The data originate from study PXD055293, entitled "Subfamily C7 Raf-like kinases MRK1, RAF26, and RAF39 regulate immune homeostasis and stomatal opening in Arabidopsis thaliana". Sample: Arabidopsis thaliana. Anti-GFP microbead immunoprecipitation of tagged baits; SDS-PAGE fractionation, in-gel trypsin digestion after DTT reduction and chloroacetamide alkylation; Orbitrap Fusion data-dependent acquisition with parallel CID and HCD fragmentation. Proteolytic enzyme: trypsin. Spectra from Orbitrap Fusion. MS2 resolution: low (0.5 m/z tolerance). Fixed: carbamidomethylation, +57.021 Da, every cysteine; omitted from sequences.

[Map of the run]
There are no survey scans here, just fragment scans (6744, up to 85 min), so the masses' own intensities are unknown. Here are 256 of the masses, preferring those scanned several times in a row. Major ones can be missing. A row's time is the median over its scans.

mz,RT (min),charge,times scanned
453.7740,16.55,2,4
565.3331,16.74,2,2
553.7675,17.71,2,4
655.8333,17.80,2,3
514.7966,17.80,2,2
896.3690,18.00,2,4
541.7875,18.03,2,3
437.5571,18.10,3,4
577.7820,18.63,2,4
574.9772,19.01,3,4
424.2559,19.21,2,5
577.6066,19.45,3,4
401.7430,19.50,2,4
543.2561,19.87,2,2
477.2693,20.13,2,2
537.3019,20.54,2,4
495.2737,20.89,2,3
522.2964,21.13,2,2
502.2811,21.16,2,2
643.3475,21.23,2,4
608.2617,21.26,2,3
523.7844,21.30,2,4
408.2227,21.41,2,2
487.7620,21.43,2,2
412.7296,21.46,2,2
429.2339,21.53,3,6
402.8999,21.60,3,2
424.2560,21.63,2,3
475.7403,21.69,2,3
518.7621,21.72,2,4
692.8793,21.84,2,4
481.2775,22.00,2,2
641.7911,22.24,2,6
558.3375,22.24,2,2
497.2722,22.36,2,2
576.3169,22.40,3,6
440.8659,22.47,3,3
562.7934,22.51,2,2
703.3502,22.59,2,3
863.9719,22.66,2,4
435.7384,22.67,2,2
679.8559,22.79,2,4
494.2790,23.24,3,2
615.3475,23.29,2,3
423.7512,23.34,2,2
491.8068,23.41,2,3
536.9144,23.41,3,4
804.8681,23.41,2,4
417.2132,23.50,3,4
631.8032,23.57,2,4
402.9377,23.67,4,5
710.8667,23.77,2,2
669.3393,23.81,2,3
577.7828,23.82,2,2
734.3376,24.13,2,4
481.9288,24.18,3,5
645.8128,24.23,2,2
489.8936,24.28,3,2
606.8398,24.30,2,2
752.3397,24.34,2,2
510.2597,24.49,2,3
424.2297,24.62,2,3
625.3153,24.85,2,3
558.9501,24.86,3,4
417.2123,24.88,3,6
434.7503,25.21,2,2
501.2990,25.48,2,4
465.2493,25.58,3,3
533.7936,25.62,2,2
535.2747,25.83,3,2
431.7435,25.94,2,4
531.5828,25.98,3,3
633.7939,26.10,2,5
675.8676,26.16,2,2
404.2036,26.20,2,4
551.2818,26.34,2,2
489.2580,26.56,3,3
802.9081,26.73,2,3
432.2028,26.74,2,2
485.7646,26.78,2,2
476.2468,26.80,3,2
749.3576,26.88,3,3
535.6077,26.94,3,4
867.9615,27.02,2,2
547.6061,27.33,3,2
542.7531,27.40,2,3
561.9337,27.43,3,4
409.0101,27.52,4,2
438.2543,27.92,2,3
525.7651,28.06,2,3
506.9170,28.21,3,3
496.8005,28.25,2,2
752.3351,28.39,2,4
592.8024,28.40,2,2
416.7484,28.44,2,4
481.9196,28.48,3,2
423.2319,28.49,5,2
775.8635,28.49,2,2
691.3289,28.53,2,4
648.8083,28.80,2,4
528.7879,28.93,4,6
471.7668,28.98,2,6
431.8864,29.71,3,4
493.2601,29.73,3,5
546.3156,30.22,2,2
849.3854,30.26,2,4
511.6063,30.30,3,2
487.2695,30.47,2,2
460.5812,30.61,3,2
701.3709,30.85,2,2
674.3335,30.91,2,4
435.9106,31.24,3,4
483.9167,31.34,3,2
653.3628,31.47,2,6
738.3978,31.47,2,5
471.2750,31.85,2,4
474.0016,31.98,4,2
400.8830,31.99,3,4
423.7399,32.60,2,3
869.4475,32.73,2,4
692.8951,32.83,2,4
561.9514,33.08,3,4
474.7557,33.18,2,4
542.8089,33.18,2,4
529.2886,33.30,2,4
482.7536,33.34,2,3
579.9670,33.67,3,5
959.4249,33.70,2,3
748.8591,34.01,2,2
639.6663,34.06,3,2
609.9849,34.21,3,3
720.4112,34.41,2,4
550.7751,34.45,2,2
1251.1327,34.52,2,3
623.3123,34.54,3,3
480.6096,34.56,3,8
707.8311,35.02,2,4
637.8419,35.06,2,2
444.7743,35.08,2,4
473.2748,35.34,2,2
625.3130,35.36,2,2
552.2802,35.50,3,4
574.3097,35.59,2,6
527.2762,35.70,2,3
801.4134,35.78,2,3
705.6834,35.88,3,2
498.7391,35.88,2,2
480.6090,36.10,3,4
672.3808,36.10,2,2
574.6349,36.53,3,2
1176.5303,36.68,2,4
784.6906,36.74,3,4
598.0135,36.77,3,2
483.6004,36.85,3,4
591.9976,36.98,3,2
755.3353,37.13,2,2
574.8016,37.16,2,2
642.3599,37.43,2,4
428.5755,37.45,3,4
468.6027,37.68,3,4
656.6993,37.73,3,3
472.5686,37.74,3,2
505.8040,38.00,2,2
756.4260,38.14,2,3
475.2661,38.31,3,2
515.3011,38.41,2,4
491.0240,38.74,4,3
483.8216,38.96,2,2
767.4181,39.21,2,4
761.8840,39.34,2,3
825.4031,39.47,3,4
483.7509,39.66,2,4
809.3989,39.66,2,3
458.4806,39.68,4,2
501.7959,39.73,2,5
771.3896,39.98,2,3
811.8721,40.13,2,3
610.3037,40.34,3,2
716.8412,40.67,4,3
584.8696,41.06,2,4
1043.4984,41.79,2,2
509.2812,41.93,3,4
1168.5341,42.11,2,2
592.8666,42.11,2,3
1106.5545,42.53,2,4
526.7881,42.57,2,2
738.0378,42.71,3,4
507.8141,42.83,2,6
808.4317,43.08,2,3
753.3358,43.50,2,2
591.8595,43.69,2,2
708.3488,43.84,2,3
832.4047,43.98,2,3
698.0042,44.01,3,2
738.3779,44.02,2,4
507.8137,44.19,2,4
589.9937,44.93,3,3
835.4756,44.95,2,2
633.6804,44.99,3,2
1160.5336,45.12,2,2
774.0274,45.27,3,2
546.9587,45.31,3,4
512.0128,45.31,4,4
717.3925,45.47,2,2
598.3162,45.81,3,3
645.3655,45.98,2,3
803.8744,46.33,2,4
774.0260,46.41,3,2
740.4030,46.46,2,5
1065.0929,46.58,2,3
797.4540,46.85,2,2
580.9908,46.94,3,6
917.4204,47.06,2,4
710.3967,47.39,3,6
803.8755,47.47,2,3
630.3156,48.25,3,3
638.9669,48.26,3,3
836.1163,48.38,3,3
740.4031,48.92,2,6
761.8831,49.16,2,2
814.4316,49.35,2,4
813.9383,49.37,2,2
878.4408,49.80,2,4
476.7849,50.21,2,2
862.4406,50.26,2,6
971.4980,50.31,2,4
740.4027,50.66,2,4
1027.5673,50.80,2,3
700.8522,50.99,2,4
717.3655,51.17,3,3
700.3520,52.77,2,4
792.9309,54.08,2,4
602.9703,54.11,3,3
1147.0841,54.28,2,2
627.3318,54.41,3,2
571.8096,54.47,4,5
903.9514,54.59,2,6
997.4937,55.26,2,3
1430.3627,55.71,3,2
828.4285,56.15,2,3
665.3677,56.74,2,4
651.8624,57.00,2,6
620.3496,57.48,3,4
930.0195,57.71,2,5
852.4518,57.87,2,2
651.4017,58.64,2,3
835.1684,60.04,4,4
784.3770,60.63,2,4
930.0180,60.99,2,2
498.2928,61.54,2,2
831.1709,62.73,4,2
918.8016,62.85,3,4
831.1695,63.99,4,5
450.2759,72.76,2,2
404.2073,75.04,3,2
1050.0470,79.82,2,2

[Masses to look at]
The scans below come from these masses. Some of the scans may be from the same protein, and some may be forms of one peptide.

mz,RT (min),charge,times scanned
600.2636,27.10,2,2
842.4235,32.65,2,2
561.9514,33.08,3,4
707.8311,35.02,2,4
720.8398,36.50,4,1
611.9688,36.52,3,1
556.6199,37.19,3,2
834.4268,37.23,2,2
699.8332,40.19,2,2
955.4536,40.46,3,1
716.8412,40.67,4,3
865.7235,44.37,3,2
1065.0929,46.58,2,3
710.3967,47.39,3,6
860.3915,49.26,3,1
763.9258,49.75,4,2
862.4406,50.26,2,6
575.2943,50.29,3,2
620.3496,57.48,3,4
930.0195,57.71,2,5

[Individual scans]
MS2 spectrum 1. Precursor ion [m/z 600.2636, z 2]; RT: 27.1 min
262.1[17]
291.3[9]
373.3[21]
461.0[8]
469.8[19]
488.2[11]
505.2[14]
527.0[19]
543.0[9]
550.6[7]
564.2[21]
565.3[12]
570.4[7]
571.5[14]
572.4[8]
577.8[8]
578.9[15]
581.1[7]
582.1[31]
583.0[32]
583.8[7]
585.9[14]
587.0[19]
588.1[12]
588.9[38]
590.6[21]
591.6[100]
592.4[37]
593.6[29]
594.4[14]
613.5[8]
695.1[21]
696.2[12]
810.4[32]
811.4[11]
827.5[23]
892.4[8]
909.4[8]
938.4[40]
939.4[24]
Likeliest peptide: FNQDMCLSGK
Assignment confidence: 0.99
What each peak is:
b2 262.1
b3-NH3 373.3
y8^2+ 469.8
b4-NH3 488.2
b4 505.2
y9^2+ 527.0
y5 564.2
prec-H2O^2+ 591.6
y7 810.4
y7 13C 811.4
b7-NH3 892.4
b7 909.4
y8 938.4
y8 13C 939.4

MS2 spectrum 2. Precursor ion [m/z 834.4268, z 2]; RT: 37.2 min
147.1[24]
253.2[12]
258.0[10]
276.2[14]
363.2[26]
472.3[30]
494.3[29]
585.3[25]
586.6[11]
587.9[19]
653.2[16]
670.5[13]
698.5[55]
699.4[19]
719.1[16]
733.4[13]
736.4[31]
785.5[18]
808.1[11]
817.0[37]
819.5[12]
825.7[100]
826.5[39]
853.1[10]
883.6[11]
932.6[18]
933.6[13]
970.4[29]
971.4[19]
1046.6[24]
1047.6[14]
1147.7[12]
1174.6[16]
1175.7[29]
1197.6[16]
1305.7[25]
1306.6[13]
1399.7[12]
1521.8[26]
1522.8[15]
Likeliest peptide: LRSDILSFNQMSEK
Assignment confidence: 0.99
What each peak is:
y1 147.1
b2-NH3 253.2
y2 276.2
y3 363.2
b4 472.3
y4 494.3
b5 585.3
b10^2+ 587.9
a6 670.5
b6 698.5
b6 13C 699.4
y6 736.4
b7 785.5
prec-H2O^2+ 825.7
y7 883.6
b8 932.6
b8 13C 933.6
y8 970.4
y8 13C 971.4
b9 1046.6
b9 13C 1047.6
b10 1174.6
b11 1305.7
b11 13C 1306.6
b13 1521.8
b13 13C 1522.8

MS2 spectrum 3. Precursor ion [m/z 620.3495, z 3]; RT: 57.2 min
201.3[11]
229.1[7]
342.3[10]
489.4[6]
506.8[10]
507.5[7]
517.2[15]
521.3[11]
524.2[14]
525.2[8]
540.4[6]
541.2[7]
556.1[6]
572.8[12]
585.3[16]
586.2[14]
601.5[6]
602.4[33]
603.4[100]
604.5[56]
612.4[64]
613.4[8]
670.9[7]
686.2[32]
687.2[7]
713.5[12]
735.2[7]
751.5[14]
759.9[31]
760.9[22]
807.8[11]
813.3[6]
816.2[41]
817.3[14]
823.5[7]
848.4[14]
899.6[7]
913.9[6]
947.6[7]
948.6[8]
Likeliest peptide: DLIFPGGIVVNNVSSSIK
Assignment confidence: 0.90
What each peak is:
a2 201.3
b2 229.1
b3 342.3
b4 489.4
y5 521.3
y10^2+ 524.2
y6-H2O 602.4
y14^2+ 686.2
b14^2+ 713.5
y15^2+ 759.9
b8 813.3
y16^2+ 816.2
y8 848.4
y9 947.6

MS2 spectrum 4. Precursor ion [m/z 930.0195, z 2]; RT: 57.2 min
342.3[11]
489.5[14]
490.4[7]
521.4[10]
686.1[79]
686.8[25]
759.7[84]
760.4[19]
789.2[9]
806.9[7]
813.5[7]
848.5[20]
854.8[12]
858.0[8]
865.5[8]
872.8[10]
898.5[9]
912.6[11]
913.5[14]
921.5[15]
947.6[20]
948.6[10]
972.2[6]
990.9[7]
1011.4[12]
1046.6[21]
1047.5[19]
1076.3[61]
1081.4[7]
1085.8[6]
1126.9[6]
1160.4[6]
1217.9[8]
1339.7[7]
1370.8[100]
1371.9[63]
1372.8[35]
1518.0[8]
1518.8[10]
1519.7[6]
The same neutral mass as scan 3, at another charge and at about the same time. The peaks in common include that scan's b3, b4, b8, y5, y8, y9, y14^2+ and y15^2+.
Likeliest peptide: DLIFPGGIVVNNVSSSIK
Assignment confidence: 0.90
What each peak is:
b3 342.3
b4 489.5
y5 521.4
y14^2+ 686.1
y15^2+ 759.7
y16-H2O^2+ 806.9
b8 813.5
y8 848.5
y17^2+ 872.8
b9 912.6
y9 947.6
y9 13C 948.6
y10 1046.6
y14 1370.8
y14 13C 1371.9
y15 1518.0

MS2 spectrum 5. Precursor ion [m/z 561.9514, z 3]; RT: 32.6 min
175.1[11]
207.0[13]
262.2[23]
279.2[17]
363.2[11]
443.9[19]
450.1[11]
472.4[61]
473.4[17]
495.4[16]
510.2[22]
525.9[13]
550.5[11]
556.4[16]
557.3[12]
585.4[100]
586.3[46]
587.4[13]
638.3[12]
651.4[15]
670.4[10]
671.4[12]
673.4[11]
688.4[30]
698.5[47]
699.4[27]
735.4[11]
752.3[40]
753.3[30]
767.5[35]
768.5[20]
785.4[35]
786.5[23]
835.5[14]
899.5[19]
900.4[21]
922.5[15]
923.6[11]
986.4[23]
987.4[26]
Compared with scan 2, the neutral mass is about 15.99 Da heavier. The peaks in common include scan 2's b4, b5, b6, b7 and y3. Shifted by that mass: scan 2's y4 to 510.2, y6 to 752.3, y7 to 899.5, y8 to 986.4.
Likeliest peptide: LRSDILSFNQM(+15.99)SEK
Assignment confidence: 0.99
What each peak is:
y3 363.2
y7^2+ 450.1
b4 472.4
b4 13C 473.4
y4 510.2
y9^2+ 550.5
b5 585.4
b5 13C 586.3
y5 638.3
a6 670.4
b6 698.5
b6 13C 699.4
y6 752.3
b7-H2O 767.5
b7-H2O 13C 768.5
b7 785.4
b7 13C 786.5
y7 899.5
y8 986.4

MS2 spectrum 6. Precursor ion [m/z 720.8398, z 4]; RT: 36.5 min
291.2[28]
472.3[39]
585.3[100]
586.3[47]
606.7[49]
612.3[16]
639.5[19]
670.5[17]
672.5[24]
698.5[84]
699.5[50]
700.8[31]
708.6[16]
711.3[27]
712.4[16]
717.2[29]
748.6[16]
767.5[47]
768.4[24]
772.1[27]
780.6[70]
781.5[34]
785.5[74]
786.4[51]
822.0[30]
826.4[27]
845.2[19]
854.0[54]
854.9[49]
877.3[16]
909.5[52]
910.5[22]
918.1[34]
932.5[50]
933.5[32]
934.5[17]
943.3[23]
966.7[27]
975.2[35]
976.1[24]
Compared with scan 5, the neutral mass is about 1196.50 Da heavier. The peaks in common include that scan's b4, b5, b6 and b7.
Likeliest peptide: LRSDILSFNQM(+15.99)SEKFNQDM(+15.99)CLSGK
Assignment confidence: 0.99
What each peak is:
y3 291.2
b4 472.3
b5 585.3
b5 13C 586.3
y15^3+ 612.3
a6 670.5
y11^2+ 672.5
b6 698.5
b6 13C 699.5
y6 711.3
y6 13C 712.4
b7-H2O 767.5
y13^2+ 780.6
b7 785.5
y7 826.4
y14^2+ 854.0
y15^2+ 918.1
b8 932.5
b8 13C 933.5
y16^2+ 975.2

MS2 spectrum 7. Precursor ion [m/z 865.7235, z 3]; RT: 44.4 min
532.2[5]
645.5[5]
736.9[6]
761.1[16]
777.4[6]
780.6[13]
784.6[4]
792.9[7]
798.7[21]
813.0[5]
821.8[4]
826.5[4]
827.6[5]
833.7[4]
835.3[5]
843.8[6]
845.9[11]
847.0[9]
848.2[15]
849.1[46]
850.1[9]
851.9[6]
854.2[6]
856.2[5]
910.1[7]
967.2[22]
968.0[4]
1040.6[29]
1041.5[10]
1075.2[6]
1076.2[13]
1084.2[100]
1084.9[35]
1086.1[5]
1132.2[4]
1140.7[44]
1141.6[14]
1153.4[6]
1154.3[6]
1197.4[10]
Likeliest peptide: SDILSFNQMSEKFNQDM(+15.99)CLSGK
Assignment confidence: 0.95
What each peak is:
y12^2+ 736.9
b7 777.4
y13^2+ 780.6
y20^3+ 798.7
y7 826.5
y14^2+ 845.9
y15^2+ 910.1
y16^2+ 967.2
y17^2+ 1040.6
y18^2+ 1084.2
y19^2+ 1140.7
y20^2+ or y10-H2O 1197.4

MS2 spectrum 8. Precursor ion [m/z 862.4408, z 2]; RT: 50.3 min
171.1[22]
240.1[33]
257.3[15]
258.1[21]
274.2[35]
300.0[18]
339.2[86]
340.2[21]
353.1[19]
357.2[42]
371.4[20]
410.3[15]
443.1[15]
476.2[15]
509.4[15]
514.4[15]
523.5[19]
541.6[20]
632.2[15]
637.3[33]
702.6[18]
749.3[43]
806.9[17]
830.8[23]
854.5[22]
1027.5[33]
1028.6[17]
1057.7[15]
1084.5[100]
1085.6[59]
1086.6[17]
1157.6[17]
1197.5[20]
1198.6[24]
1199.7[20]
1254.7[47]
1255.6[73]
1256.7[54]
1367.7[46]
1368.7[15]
Likeliest peptide: AVSVIGLGYDLCSDVR
Assignment confidence: 0.99
What each peak is:
b2 171.1
b3-H2O 240.1
b3 258.1
y2 274.2
b4-H2O 339.2
b4 357.2
y4 476.2
b6-H2O 509.4
y8^2+ 514.4
y6 749.3
y8 1027.5
y8 13C 1028.6
y9 1084.5
y9 13C 1085.6
y10 1197.5
y11 1254.7
y12 1367.7
y12 13C 1368.7

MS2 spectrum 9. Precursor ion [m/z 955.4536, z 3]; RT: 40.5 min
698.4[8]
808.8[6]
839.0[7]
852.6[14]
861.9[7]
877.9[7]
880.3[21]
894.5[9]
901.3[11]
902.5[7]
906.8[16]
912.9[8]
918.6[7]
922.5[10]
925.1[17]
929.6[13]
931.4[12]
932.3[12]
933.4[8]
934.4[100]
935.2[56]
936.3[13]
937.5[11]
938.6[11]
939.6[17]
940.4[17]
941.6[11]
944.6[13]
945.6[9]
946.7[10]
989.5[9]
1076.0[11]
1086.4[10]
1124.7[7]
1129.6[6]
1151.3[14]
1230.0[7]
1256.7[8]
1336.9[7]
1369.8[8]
Likeliest peptide: LRSDILSFNQM(+15.99)SEKFNQDMCLSGK
Assignment confidence: 0.45
Competing matches: LRSDILSFNQMSEKFNQDM(+15.99)CLSGK, probability 0.15; something else, probability 0.40
What each peak is, taking the likeliest candidate:
b6 698.4
b15^2+ or b23^3+ 906.8
y8 938.6
b19^2+ 1151.3

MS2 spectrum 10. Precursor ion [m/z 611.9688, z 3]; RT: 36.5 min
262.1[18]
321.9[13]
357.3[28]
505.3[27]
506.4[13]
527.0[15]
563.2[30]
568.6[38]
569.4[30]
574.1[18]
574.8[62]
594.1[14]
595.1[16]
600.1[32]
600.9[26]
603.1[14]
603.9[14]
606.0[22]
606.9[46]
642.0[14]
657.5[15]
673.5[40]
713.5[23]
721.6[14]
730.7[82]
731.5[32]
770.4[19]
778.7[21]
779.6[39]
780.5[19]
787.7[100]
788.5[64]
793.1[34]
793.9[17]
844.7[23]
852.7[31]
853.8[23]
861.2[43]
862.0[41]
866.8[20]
Likeliest peptide: (+42.01)-AFNNFTRLDAHSAAEK
Assignment confidence: 0.99
What each peak is:
y6^2+ 321.9
y7^2+ or b3-H2O 357.3
y5 505.3
y11^2+ 600.1
prec-H2O^3+ 606.0
y12^2+ 673.5
y7 713.5
y13^2+ 730.7
y14^2+ 787.7
b15^2+ 844.7
y15^2+ 861.2

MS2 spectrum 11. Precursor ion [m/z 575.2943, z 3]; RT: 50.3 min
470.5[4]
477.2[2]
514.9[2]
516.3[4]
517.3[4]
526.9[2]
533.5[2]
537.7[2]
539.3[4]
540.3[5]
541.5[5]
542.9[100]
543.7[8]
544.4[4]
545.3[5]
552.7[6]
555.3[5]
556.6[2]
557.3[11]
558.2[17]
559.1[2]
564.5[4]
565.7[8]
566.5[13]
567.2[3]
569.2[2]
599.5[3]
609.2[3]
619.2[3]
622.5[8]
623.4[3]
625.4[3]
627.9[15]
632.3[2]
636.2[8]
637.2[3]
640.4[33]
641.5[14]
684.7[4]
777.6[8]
Likeliest peptide: AVSVIGLGYDLCSDVR
Assignment confidence: 0.90
What each peak is:
y9^2+ 542.9
b7-H2O 622.5
b7-H2O 13C 623.4
y11^2+ 627.9
y5 636.2
y5 13C 637.2
b7 640.4
b7 13C 641.5

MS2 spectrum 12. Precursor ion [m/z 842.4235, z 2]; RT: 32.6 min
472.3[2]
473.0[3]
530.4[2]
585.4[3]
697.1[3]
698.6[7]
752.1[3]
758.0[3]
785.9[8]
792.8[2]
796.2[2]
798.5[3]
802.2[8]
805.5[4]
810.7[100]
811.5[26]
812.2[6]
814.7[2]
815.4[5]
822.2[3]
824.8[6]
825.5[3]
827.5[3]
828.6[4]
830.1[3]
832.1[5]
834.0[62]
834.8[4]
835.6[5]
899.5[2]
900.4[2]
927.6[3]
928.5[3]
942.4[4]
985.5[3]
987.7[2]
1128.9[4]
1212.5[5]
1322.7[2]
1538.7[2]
The same neutral mass as scan 5, at another charge and at about the same time. The peaks in common include that scan's b4, b5, b6 and y7.
Likeliest peptide: LRSDILSFNQM(+15.99)SEK
Assignment confidence: 0.90
What each peak is:
b4 472.3
b5 585.4
b6 698.6
y7 899.5

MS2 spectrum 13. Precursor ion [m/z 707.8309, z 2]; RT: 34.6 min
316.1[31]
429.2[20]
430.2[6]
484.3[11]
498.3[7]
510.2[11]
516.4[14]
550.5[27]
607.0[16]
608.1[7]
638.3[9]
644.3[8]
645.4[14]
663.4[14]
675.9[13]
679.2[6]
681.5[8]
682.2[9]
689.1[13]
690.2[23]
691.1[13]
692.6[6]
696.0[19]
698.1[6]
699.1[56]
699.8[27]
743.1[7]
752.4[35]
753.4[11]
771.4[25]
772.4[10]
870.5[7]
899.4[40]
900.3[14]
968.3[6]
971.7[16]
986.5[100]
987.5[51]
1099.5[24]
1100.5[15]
Relative to scan 5, the neutral mass is about 269.19 Da lighter. Shared peaks include scan 5's y4, y5, y6, y7, y8 and y9^2+. Shifted by that mass: scan 5's b5 to 316.1 (b3 here), b6 to 429.2 (b4 here), b7 to 516.4 (b5 here).
Likeliest peptide: SDILSFNQM(+15.99)SEK
Assignment confidence: 0.99
What each peak is:
b3 316.1
b4 429.2
b4 13C 430.2
b5-H2O 498.3
y4 510.2
b5 516.4
y9^2+ 550.5
y10^2+ 607.0
y5 638.3
b6-H2O 645.4
b6 663.4
prec-H2O^2+ 699.1
prec-NH3^2+ 699.8
y6 752.4
y6 13C 753.4
y7 899.4
y7 13C 900.3
y8-H2O 968.3
y8 986.5
y8 13C 987.5
y9 1099.5
y9 13C 1100.5

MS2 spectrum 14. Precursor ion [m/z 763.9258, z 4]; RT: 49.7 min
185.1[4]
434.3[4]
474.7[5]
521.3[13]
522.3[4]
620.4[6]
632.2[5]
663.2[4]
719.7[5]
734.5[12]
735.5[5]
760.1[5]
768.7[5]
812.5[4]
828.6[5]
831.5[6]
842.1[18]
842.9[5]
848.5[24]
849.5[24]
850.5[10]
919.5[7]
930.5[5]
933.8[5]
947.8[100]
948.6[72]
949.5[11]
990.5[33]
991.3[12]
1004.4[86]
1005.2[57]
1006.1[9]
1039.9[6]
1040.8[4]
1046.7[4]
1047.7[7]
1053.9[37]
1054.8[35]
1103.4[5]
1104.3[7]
Relative to scan 4, this peptide measures about 1193.65 Da heavier. The peaks in common include that scan's y5, y8 and y10.
Likeliest peptide: LVEIDPTRNRDLIFPGGIVVNNVSSSIK
Assignment confidence: 0.90
What each peak is:
y4 434.3
y5 521.3
y5 13C 522.3
y6 620.4
y7 734.5
y7 13C 735.5
y8-NH3 831.5
b14^2+ 842.1
y8 848.5
b17^2+ or y26^3+ 947.8
b18^2+ 1004.4
y10 1046.7
b19^2+ 1053.9
b20^2+ 1103.4

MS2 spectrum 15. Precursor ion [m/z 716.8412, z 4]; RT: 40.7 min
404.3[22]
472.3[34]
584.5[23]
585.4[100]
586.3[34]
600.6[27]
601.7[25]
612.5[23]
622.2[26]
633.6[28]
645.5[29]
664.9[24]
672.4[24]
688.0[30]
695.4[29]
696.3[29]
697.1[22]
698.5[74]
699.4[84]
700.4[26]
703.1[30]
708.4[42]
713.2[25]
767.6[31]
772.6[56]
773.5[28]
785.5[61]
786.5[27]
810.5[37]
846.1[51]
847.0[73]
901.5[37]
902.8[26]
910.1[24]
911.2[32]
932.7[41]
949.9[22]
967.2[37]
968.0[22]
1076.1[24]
Against scan 6, the neutral mass is about 15.99 Da lighter. Recurring here: that scan's b4, b5, b6, b7 and b8. Moved by the same mass, divided by the ion's charge: scan 6's y6 to 695.4, y7 to 810.5, y13^2+ to 772.6, y14^2+ to 846.1, y15^2+ to 910.1.
Likeliest peptide: LRSDILSFNQM(+15.99)SEKFNQDMCLSGK
Assignment confidence: 0.95
What each peak is:
y4 404.3
b4 472.3
b5 585.4
b5 13C 586.3
y10^2+ 600.6
y6 695.4
b6 698.5
b7-H2O 767.6
y13^2+ 772.6
b7 785.5
b7 13C 786.5
y7 810.5
y14^2+ 846.1
y15^2+ 910.1
b8 932.7
y16^2+ 967.2

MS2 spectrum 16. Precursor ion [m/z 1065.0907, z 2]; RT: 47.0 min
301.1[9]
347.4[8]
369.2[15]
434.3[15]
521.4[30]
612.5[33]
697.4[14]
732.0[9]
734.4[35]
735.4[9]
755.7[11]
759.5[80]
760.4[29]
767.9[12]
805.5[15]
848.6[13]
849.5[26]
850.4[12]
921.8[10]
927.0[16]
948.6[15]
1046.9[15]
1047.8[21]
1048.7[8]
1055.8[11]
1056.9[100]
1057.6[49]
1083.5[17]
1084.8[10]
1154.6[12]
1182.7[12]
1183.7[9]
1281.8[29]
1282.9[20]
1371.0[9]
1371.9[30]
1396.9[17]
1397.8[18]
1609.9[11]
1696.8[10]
Relative to scan 3, the neutral mass is about 270.14 Da heavier. The peaks in common include that scan's y5 and y8. Moved by the same mass: scan 3's b3 to 612.5 (b5 here), b4 to 759.5 (b6 here).
Likeliest peptide: NRDLIFPGGIVVNNVSSSIK
Assignment confidence: 0.99
What each peak is:
y3 347.4
b3-NH3 369.2
y4 434.3
y5 521.4
b5 612.5
y7 734.4
y7 13C 735.4
b14^2+ 755.7
b6 759.5
b6 13C 760.4
y8 848.6
b11 1182.7
b11 13C 1183.7
b12 1281.8
b12 13C 1282.9
y14 1371.0

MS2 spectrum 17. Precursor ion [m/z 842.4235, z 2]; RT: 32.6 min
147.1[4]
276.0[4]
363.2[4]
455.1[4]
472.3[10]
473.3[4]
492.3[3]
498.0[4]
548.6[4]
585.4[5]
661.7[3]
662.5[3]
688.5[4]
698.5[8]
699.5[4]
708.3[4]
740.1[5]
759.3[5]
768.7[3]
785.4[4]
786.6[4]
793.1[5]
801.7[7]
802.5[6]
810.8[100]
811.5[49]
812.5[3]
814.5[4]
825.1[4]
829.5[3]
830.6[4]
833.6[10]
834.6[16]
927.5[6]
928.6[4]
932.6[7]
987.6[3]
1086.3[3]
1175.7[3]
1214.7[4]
Same precursor as scan 12 and at about the same time. Recurring here: scan 12's b4, b5 and b6.
Likeliest peptide: LRSDILSFNQM(+15.99)SEK
Assignment confidence: 0.99
What each peak is:
y1 147.1
y3 363.2
b4-NH3 455.1
b4 472.3
b4 13C 473.3
y4-H2O 492.3
b5 585.4
b6 698.5
b6 13C 699.5
b7 785.4
prec-H2O^2+ 833.6
b8 932.6

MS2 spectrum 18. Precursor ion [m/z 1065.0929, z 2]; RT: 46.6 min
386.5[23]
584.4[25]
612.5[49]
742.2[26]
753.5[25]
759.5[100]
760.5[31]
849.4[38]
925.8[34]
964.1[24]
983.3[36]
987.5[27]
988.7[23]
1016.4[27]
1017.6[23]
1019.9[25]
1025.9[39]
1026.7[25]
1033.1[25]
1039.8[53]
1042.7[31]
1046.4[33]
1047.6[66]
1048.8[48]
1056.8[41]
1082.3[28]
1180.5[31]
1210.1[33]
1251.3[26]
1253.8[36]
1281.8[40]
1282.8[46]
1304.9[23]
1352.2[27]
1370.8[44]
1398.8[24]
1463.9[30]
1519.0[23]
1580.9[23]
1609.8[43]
Same precursor as scan 16 and at about the same time. Recurring here: that scan's b5, b6, b12 and y14.
Likeliest peptide: NRDLIFPGGIVVNNVSSSIK
Assignment confidence: 0.90
What each peak is:
a5 584.4
b5 612.5
b6 759.5
b6 13C 760.5
b12 1281.8
y14 1370.8
a15 1580.9

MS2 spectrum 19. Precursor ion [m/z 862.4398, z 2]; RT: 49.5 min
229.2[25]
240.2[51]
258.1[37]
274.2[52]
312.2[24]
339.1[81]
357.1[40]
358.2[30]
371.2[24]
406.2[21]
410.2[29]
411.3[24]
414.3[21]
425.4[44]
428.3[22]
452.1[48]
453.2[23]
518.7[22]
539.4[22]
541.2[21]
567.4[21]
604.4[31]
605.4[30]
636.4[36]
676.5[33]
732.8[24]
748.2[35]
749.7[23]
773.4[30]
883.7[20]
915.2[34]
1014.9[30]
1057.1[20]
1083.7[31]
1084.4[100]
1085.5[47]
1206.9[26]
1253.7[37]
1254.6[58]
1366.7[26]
Same precursor as scan 8. Shared peaks include that scan's b3, b4, y2, y9 and y11.
Likeliest peptide: AVSVIGLGYDLCSDVR
Assignment confidence: 0.90
What each peak is:
b3-H2O 240.2
b3 258.1
y2 274.2
b4-H2O 339.1
b4 357.1
y3-H2O 371.2
y5 636.4
y9 1084.4
y9 13C 1085.5
y11 1254.6

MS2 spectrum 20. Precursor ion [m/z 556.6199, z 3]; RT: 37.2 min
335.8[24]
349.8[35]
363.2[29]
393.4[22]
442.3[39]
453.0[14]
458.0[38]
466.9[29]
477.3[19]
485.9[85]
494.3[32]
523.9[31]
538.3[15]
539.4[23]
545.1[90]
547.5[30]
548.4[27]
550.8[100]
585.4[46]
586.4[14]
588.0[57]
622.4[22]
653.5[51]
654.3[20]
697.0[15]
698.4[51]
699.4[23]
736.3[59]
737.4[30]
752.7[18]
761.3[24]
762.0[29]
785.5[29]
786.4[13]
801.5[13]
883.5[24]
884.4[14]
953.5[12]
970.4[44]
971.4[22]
The same neutral mass as scan 2, in a different charge state and at about the same time. The peaks in common include that scan's b6, b7, b10^2+, y3, y4, y6, y7 and y8.
Likeliest peptide: LRSDILSFNQMSEK
Assignment confidence: 0.99
What each peak is:
b6^2+ 349.8
y3 363.2
b7^2+ 393.4
y7^2+ 442.3
b8-H2O^2+ 458.0
b8^2+ 466.9
y8^2+ 485.9
y4 494.3
b9^2+ 523.9
prec-H2O^3+ 550.8
b5 585.4
b5 13C 586.4
b10^2+ 588.0
y5 622.4
b11^2+ 653.5
b12^2+ 697.0
b6 698.4
b6 13C 699.4
y6 736.3
y6 13C 737.4
b13^2+ 761.3
b7 785.5
b7 13C 786.4
y7 883.5
y7 13C 884.4
y8-NH3 953.5
y8 970.4
y8 13C 971.4

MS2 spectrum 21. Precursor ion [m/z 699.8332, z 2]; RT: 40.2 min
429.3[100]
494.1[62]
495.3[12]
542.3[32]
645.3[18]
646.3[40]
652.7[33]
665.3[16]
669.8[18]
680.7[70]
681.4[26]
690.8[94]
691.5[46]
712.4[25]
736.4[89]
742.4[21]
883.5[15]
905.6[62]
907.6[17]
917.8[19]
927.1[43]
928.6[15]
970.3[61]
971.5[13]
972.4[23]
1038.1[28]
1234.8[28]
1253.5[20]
Relative to scan 13, the neutral mass is about 16.00 Da lighter. Recurring here: scan 13's b4. Moved by the same mass, divided by the ion's charge: that scan's y4 to 494.1, y6 to 736.4, y7 to 883.5, y8 to 970.3, y9^2+ to 542.3.
Likeliest peptide: SDILSFNQMSEK
Assignment confidence: 0.90
What each peak is:
b4 429.3
y4 494.1
y9^2+ 542.3
b6-H2O 645.3
prec-H2O^2+ 690.8
y6 736.4
y7 883.5
b8 905.6
y8 970.3
y8 13C 971.5
b11-H2O 1234.8

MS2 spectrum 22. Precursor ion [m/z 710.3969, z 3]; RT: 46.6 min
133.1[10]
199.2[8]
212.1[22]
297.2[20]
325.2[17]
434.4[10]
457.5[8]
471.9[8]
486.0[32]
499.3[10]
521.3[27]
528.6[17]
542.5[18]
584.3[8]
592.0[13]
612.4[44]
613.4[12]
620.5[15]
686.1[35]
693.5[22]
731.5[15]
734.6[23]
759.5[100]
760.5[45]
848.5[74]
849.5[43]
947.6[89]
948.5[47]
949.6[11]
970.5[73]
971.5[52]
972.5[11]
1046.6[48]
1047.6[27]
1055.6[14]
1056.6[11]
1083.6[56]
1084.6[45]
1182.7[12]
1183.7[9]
The same neutral mass as scan 16, in a different charge state and at about the same time. The peaks in common include that scan's b5, b11, y4, y5, y7 and y8.
Likeliest peptide: NRDLIFPGGIVVNNVSSSIK
Assignment confidence: 0.99
What each peak is:
y4 434.4
b8^2+ 457.5
b9^2+ 486.0
b4 499.3
y5 521.3
b10^2+ 542.5
a5 584.3
b11^2+ 592.0
b5 612.4
b5 13C 613.4
y6 620.5
y14^2+ 686.1
a6 731.5
y7 734.6
b6 or y15^2+ 759.5
y8 848.5
y8 13C 849.5
y9 947.6
y9 13C 948.5
b9 970.5
b9 13C 971.5
y10 1046.6
y10 13C 1047.6
b10 1083.6
b10 13C 1084.6
b11 1182.7
b11 13C 1183.7

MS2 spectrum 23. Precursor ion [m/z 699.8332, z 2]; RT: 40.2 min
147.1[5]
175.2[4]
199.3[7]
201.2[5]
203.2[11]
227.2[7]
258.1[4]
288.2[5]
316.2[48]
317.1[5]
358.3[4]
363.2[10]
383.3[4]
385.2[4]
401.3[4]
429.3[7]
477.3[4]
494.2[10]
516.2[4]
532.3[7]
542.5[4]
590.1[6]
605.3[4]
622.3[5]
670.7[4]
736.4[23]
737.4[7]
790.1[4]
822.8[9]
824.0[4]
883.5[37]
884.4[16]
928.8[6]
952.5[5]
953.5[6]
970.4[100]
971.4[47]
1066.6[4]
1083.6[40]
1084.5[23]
Same precursor as scan 21 and at about the same time. Recurring here: scan 21's b4, y4, y6, y7, y8 and y9^2+.
Likeliest peptide: SDILSFNQMSEK
Assignment confidence: 0.99
What each peak is:
y1 147.1
a2 175.2
b2 203.2
y2-H2O 258.1
a3 288.2
b3 316.2
y3 363.2
a4 401.3
b4 429.3
y4 494.2
b5 516.2
y9^2+ 542.5
y5-NH3 605.3
y5 622.3
y6 736.4
y6 13C 737.4
y7 883.5
y7 13C 884.4
y8-H2O 952.5
y8-NH3 953.5
y8 970.4
y8 13C 971.4
y9 1083.6
y9 13C 1084.5

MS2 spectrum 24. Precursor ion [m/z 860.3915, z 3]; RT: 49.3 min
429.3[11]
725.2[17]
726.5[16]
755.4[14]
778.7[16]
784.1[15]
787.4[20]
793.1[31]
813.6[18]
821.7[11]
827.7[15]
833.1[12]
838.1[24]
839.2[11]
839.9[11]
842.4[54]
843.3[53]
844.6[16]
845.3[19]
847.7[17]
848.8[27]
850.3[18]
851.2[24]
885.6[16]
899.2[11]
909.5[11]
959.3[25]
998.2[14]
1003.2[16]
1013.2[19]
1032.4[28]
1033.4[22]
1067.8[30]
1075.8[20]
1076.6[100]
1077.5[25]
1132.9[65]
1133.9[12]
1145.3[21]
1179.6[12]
Against scan 7, this peptide measures about 16.00 Da lighter. Shifted by that mass, divided by the ion's charge: scan 7's y14^2+ to 838.1, y16^2+ to 959.3, y17^2+ to 1032.4, y19^2+ to 1132.9, y20^3+ to 793.1.
Likeliest peptide: SDILSFNQMSEKFNQDMCLSGK
Assignment confidence: 0.90
What each peak is:
b4 429.3
b13-H2O^2+ or y19^3+ 755.4
y20^3+ 793.1
b14^2+ 821.7
y14^2+ 838.1
b15^2+ 885.6
y16^2+ 959.3
y17^2+ 1032.4
y19^2+ 1132.9
b19^2+ 1145.3
b20-H2O^2+ 1179.6

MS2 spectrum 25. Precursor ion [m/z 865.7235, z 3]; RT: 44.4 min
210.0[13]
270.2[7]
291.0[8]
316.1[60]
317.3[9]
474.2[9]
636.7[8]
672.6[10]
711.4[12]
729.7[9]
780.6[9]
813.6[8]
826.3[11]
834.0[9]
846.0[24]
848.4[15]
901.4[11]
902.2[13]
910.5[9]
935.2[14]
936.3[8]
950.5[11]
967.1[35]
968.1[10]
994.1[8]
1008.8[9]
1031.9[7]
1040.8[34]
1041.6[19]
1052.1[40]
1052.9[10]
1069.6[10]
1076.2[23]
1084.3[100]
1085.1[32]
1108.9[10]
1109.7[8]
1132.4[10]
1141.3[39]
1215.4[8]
Same precursor as scan 7 and at about the same time. Recurring here: that scan's y7, y13^2+, y14^2+, y16^2+, y17^2+ and y18^2+.
Likeliest peptide: SDILSFNQMSEKFNQDM(+15.99)CLSGK
Assignment confidence: 0.99
What each peak is:
y3 291.0
b3 316.1
y11^2+ 672.6
y6 711.4
y13^2+ 780.6
y7 826.3
y14^2+ 846.0
y16^2+ 967.1
y17^2+ 1040.8
y18^2+ 1084.3
y10 1215.4

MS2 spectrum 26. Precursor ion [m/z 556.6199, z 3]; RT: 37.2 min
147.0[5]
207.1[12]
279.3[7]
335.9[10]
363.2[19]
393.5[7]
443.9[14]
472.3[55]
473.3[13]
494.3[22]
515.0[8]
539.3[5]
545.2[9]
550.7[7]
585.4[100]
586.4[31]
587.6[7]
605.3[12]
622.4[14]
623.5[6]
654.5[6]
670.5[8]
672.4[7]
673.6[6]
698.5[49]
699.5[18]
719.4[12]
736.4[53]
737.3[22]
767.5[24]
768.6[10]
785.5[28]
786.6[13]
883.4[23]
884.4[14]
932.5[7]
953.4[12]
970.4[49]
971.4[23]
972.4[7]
The same precursor as scan 20 and at about the same time. Recurring here: that scan's b7, b7^2+, y3, y4, y5, y6, y7 and y8.
Likeliest peptide: LRSDILSFNQMSEK
Assignment confidence: 0.99
What each peak is:
y1 147.0
y3 363.2
b7^2+ 393.5
b4 472.3
b4 13C 473.3
y4 494.3
b9-H2O^2+ 515.0
prec-H2O^3+ 550.7
b5 585.4
b5 13C 586.4
y5-NH3 605.3
y5 622.4
y5 13C 623.5
a6 670.5
b6 698.5
b6 13C 699.5
y6-NH3 719.4
y6 736.4
y6 13C 737.3
b7-H2O 767.5
b7-H2O 13C 768.6
b7 785.5
b7 13C 786.6
y7 883.4
y7 13C 884.4
b8 932.5
y8-NH3 953.4
y8 970.4
y8 13C 971.4

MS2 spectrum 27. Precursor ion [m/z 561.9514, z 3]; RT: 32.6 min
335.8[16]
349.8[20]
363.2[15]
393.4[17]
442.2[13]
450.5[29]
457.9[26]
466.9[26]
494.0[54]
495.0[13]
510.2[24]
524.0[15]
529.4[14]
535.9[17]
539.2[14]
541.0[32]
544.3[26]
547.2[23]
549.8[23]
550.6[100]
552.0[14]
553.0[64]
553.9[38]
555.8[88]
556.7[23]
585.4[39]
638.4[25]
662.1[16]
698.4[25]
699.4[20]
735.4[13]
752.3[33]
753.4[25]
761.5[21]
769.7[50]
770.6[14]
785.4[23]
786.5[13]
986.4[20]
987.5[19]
The same precursor as scan 5 and at about the same time. Recurring here: scan 5's b7, y3, y4, y5, y6, y7^2+, y8 and y9^2+.
Likeliest peptide: LRSDILSFNQM(+15.99)SEK
Assignment confidence: 0.99
What each peak is:
b6^2+ 349.8
y3 363.2
b7^2+ 393.4
y7^2+ 450.5
b8-H2O^2+ 457.9
b8^2+ 466.9
y8^2+ 494.0
y4 510.2
b9^2+ 524.0
y9^2+ 550.6
b5 585.4
y5 638.4
b6 698.4
y6 752.3
b13^2+ 769.7
b7 785.4
b7 13C 786.5
y8 986.4

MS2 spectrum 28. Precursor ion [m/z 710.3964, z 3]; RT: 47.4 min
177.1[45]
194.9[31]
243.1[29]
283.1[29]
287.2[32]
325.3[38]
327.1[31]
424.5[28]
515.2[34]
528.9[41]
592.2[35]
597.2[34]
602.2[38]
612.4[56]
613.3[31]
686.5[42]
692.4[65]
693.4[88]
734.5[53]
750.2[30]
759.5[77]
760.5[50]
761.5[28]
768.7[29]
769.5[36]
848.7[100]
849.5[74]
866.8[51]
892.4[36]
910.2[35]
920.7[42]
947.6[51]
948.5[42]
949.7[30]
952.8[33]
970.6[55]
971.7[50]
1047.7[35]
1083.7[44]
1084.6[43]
Same precursor as scan 22. Shared peaks include scan 22's b5, b9, b10, b11^2+, y7 and y9.
Likeliest peptide: NRDLIFPGGIVVNNVSSSIK
Assignment confidence: 0.90
What each peak is:
a2 243.1
b11^2+ 592.2
b5 612.4
y7 734.5
b6 or y15^2+ 759.5
b16^2+ or y8 848.7
b17^2+ 892.4
y9 947.6
b9 970.6
b10 1083.7

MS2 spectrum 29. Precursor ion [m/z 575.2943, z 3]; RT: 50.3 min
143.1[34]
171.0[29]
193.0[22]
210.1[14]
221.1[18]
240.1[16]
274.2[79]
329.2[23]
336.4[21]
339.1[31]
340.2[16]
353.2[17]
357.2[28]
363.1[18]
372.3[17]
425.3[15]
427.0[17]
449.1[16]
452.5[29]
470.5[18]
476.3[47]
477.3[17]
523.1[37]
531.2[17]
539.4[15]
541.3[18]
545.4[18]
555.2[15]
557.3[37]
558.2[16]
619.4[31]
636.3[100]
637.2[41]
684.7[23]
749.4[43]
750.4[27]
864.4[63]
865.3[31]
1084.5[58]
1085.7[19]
Same neutral mass as scan 19, at another charge. The peaks in common include scan 19's b4, y2, y5 and y9.
Likeliest peptide: AVSVIGLGYDLCSDVR
Assignment confidence: 0.99
What each peak is:
a2 143.1
b2 171.0
b3-H2O 240.1
y2 274.2
a4 329.2
b4-H2O 339.1
b4 357.2
y4 476.3
y4 13C 477.3
y5 636.3
y5 13C 637.2
y12^2+ 684.7
y6 749.4
y6 13C 750.4
y7 864.4
y7 13C 865.3
y9 1084.5
y9 13C 1085.7

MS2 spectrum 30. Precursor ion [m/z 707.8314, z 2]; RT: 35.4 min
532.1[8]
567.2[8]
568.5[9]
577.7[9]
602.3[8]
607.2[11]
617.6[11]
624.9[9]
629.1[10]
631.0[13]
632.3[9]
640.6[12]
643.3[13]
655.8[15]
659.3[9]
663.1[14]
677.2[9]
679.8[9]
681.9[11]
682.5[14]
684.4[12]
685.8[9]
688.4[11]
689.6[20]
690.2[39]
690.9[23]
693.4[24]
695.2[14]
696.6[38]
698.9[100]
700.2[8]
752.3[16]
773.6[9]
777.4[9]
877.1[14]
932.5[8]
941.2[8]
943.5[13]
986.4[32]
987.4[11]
Likeliest peptide: SDILSFNQM(+15.99)SEK
Assignment confidence: 0.90
What each peak is:
prec-H2O^2+ 698.9
y6 752.3
b7 777.4
y8 986.4
y8 13C 987.4

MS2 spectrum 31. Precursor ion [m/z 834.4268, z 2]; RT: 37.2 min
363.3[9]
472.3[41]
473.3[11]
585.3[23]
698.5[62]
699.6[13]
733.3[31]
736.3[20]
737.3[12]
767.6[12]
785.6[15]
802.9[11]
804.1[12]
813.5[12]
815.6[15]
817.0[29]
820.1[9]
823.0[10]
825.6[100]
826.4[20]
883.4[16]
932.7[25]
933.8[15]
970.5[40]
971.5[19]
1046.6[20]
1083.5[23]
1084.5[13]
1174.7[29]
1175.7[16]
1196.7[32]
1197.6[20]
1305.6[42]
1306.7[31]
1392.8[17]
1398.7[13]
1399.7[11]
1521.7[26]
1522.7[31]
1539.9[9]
The same precursor as scan 2 and at about the same time. Shared peaks include scan 2's b9, b10, b11, b13, y3, y6, y7 and y8.
Likeliest peptide: LRSDILSFNQMSEK
Assignment confidence: 0.99
What each peak is:
y3 363.3
b4 472.3
b4 13C 473.3
b5 585.3
b6 698.5
b6 13C 699.6
y6 736.3
y6 13C 737.3
b7-H2O 767.6
b7 785.6
prec-H2O^2+ 825.6
y7 883.4
y8 970.5
y8 13C 971.5
b9 1046.6
y9 1083.5
y9 13C 1084.5
b10 1174.7
b10 13C 1175.7
y10 1196.7
y10 13C 1197.6
b11 1305.6
b11 13C 1306.7
b12 1392.8
y12 1398.7
y12 13C 1399.7
b13 1521.7
b13 13C 1522.7

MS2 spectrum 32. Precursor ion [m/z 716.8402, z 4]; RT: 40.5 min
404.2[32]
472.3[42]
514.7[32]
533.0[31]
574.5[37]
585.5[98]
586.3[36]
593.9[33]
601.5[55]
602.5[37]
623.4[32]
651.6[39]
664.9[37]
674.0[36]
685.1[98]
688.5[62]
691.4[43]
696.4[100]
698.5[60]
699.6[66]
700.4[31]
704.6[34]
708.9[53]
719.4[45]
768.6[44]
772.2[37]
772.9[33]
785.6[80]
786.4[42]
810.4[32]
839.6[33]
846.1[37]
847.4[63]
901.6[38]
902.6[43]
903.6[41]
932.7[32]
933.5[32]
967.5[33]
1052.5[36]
The same precursor as scan 15 and at about the same time. The peaks in common include that scan's b4, b5, b6, b7, b8, y4, y7 and y14^2+.
Likeliest peptide: LRSDILSFNQM(+15.99)SEKFNQDMCLSGK
Assignment confidence: 0.90
What each peak is:
y4 404.2
b4 472.3
b5 585.5
b5 13C 586.3
b6 698.5
b7 785.6
b7 13C 786.4
y7 810.4
y14^2+ 846.1
b8 932.7
y9 1052.5

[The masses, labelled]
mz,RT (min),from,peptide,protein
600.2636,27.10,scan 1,FNQDMCLSGK,NSL1
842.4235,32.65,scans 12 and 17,LRSDILSFNQM(+15.99)SEK,NSL1
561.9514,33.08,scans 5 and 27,LRSDILSFNQM(+15.99)SEK,NSL1
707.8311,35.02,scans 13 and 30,SDILSFNQM(+15.99)SEK,NSL1
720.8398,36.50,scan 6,LRSDILSFNQM(+15.99)SEKFNQDM(+15.99)CLSGK,NSL1
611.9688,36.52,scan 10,(+42.01)-AFNNFTRLDAHSAAEK,NSL1
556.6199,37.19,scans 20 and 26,LRSDILSFNQMSEK,NSL1
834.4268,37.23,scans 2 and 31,LRSDILSFNQMSEK,NSL1
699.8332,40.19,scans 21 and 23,SDILSFNQMSEK,NSL1
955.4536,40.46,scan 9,LRSDILSFNQM(+15.99)SEKFNQDMCLSGK (only a guess),"NSL1, if the peptide is right"
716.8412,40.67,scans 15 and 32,LRSDILSFNQM(+15.99)SEKFNQDMCLSGK,NSL1
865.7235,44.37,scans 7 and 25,SDILSFNQMSEKFNQDM(+15.99)CLSGK,NSL1
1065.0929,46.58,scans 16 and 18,NRDLIFPGGIVVNNVSSSIK,NSL1
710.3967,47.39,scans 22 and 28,NRDLIFPGGIVVNNVSSSIK,NSL1
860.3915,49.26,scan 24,SDILSFNQMSEKFNQDMCLSGK,NSL1
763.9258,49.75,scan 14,LVEIDPTRNRDLIFPGGIVVNNVSSSIK,NSL1
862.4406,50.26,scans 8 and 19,AVSVIGLGYDLCSDVR,NSL1
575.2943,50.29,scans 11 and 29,AVSVIGLGYDLCSDVR,NSL1
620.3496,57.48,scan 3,DLIFPGGIVVNNVSSSIK,NSL1
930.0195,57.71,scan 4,DLIFPGGIVVNNVSSSIK,NSL1

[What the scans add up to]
- Scans 1, 2, 3, 4, 5, 6, 7, 8, 10, 11, 12, 13, 14, 15, 16, 17, 18, 19, 20, 21, 22, 23, 24, 25, 26, 27, 28, 29, 30, 31 and 32: 10 peptides of MACPF domain-containing protein NSL1 (NSL1, Q9SGN6). These scans cover residues 2-33, 46-73 and 82-105 of its 612 residues. Scan 9 may belong here too.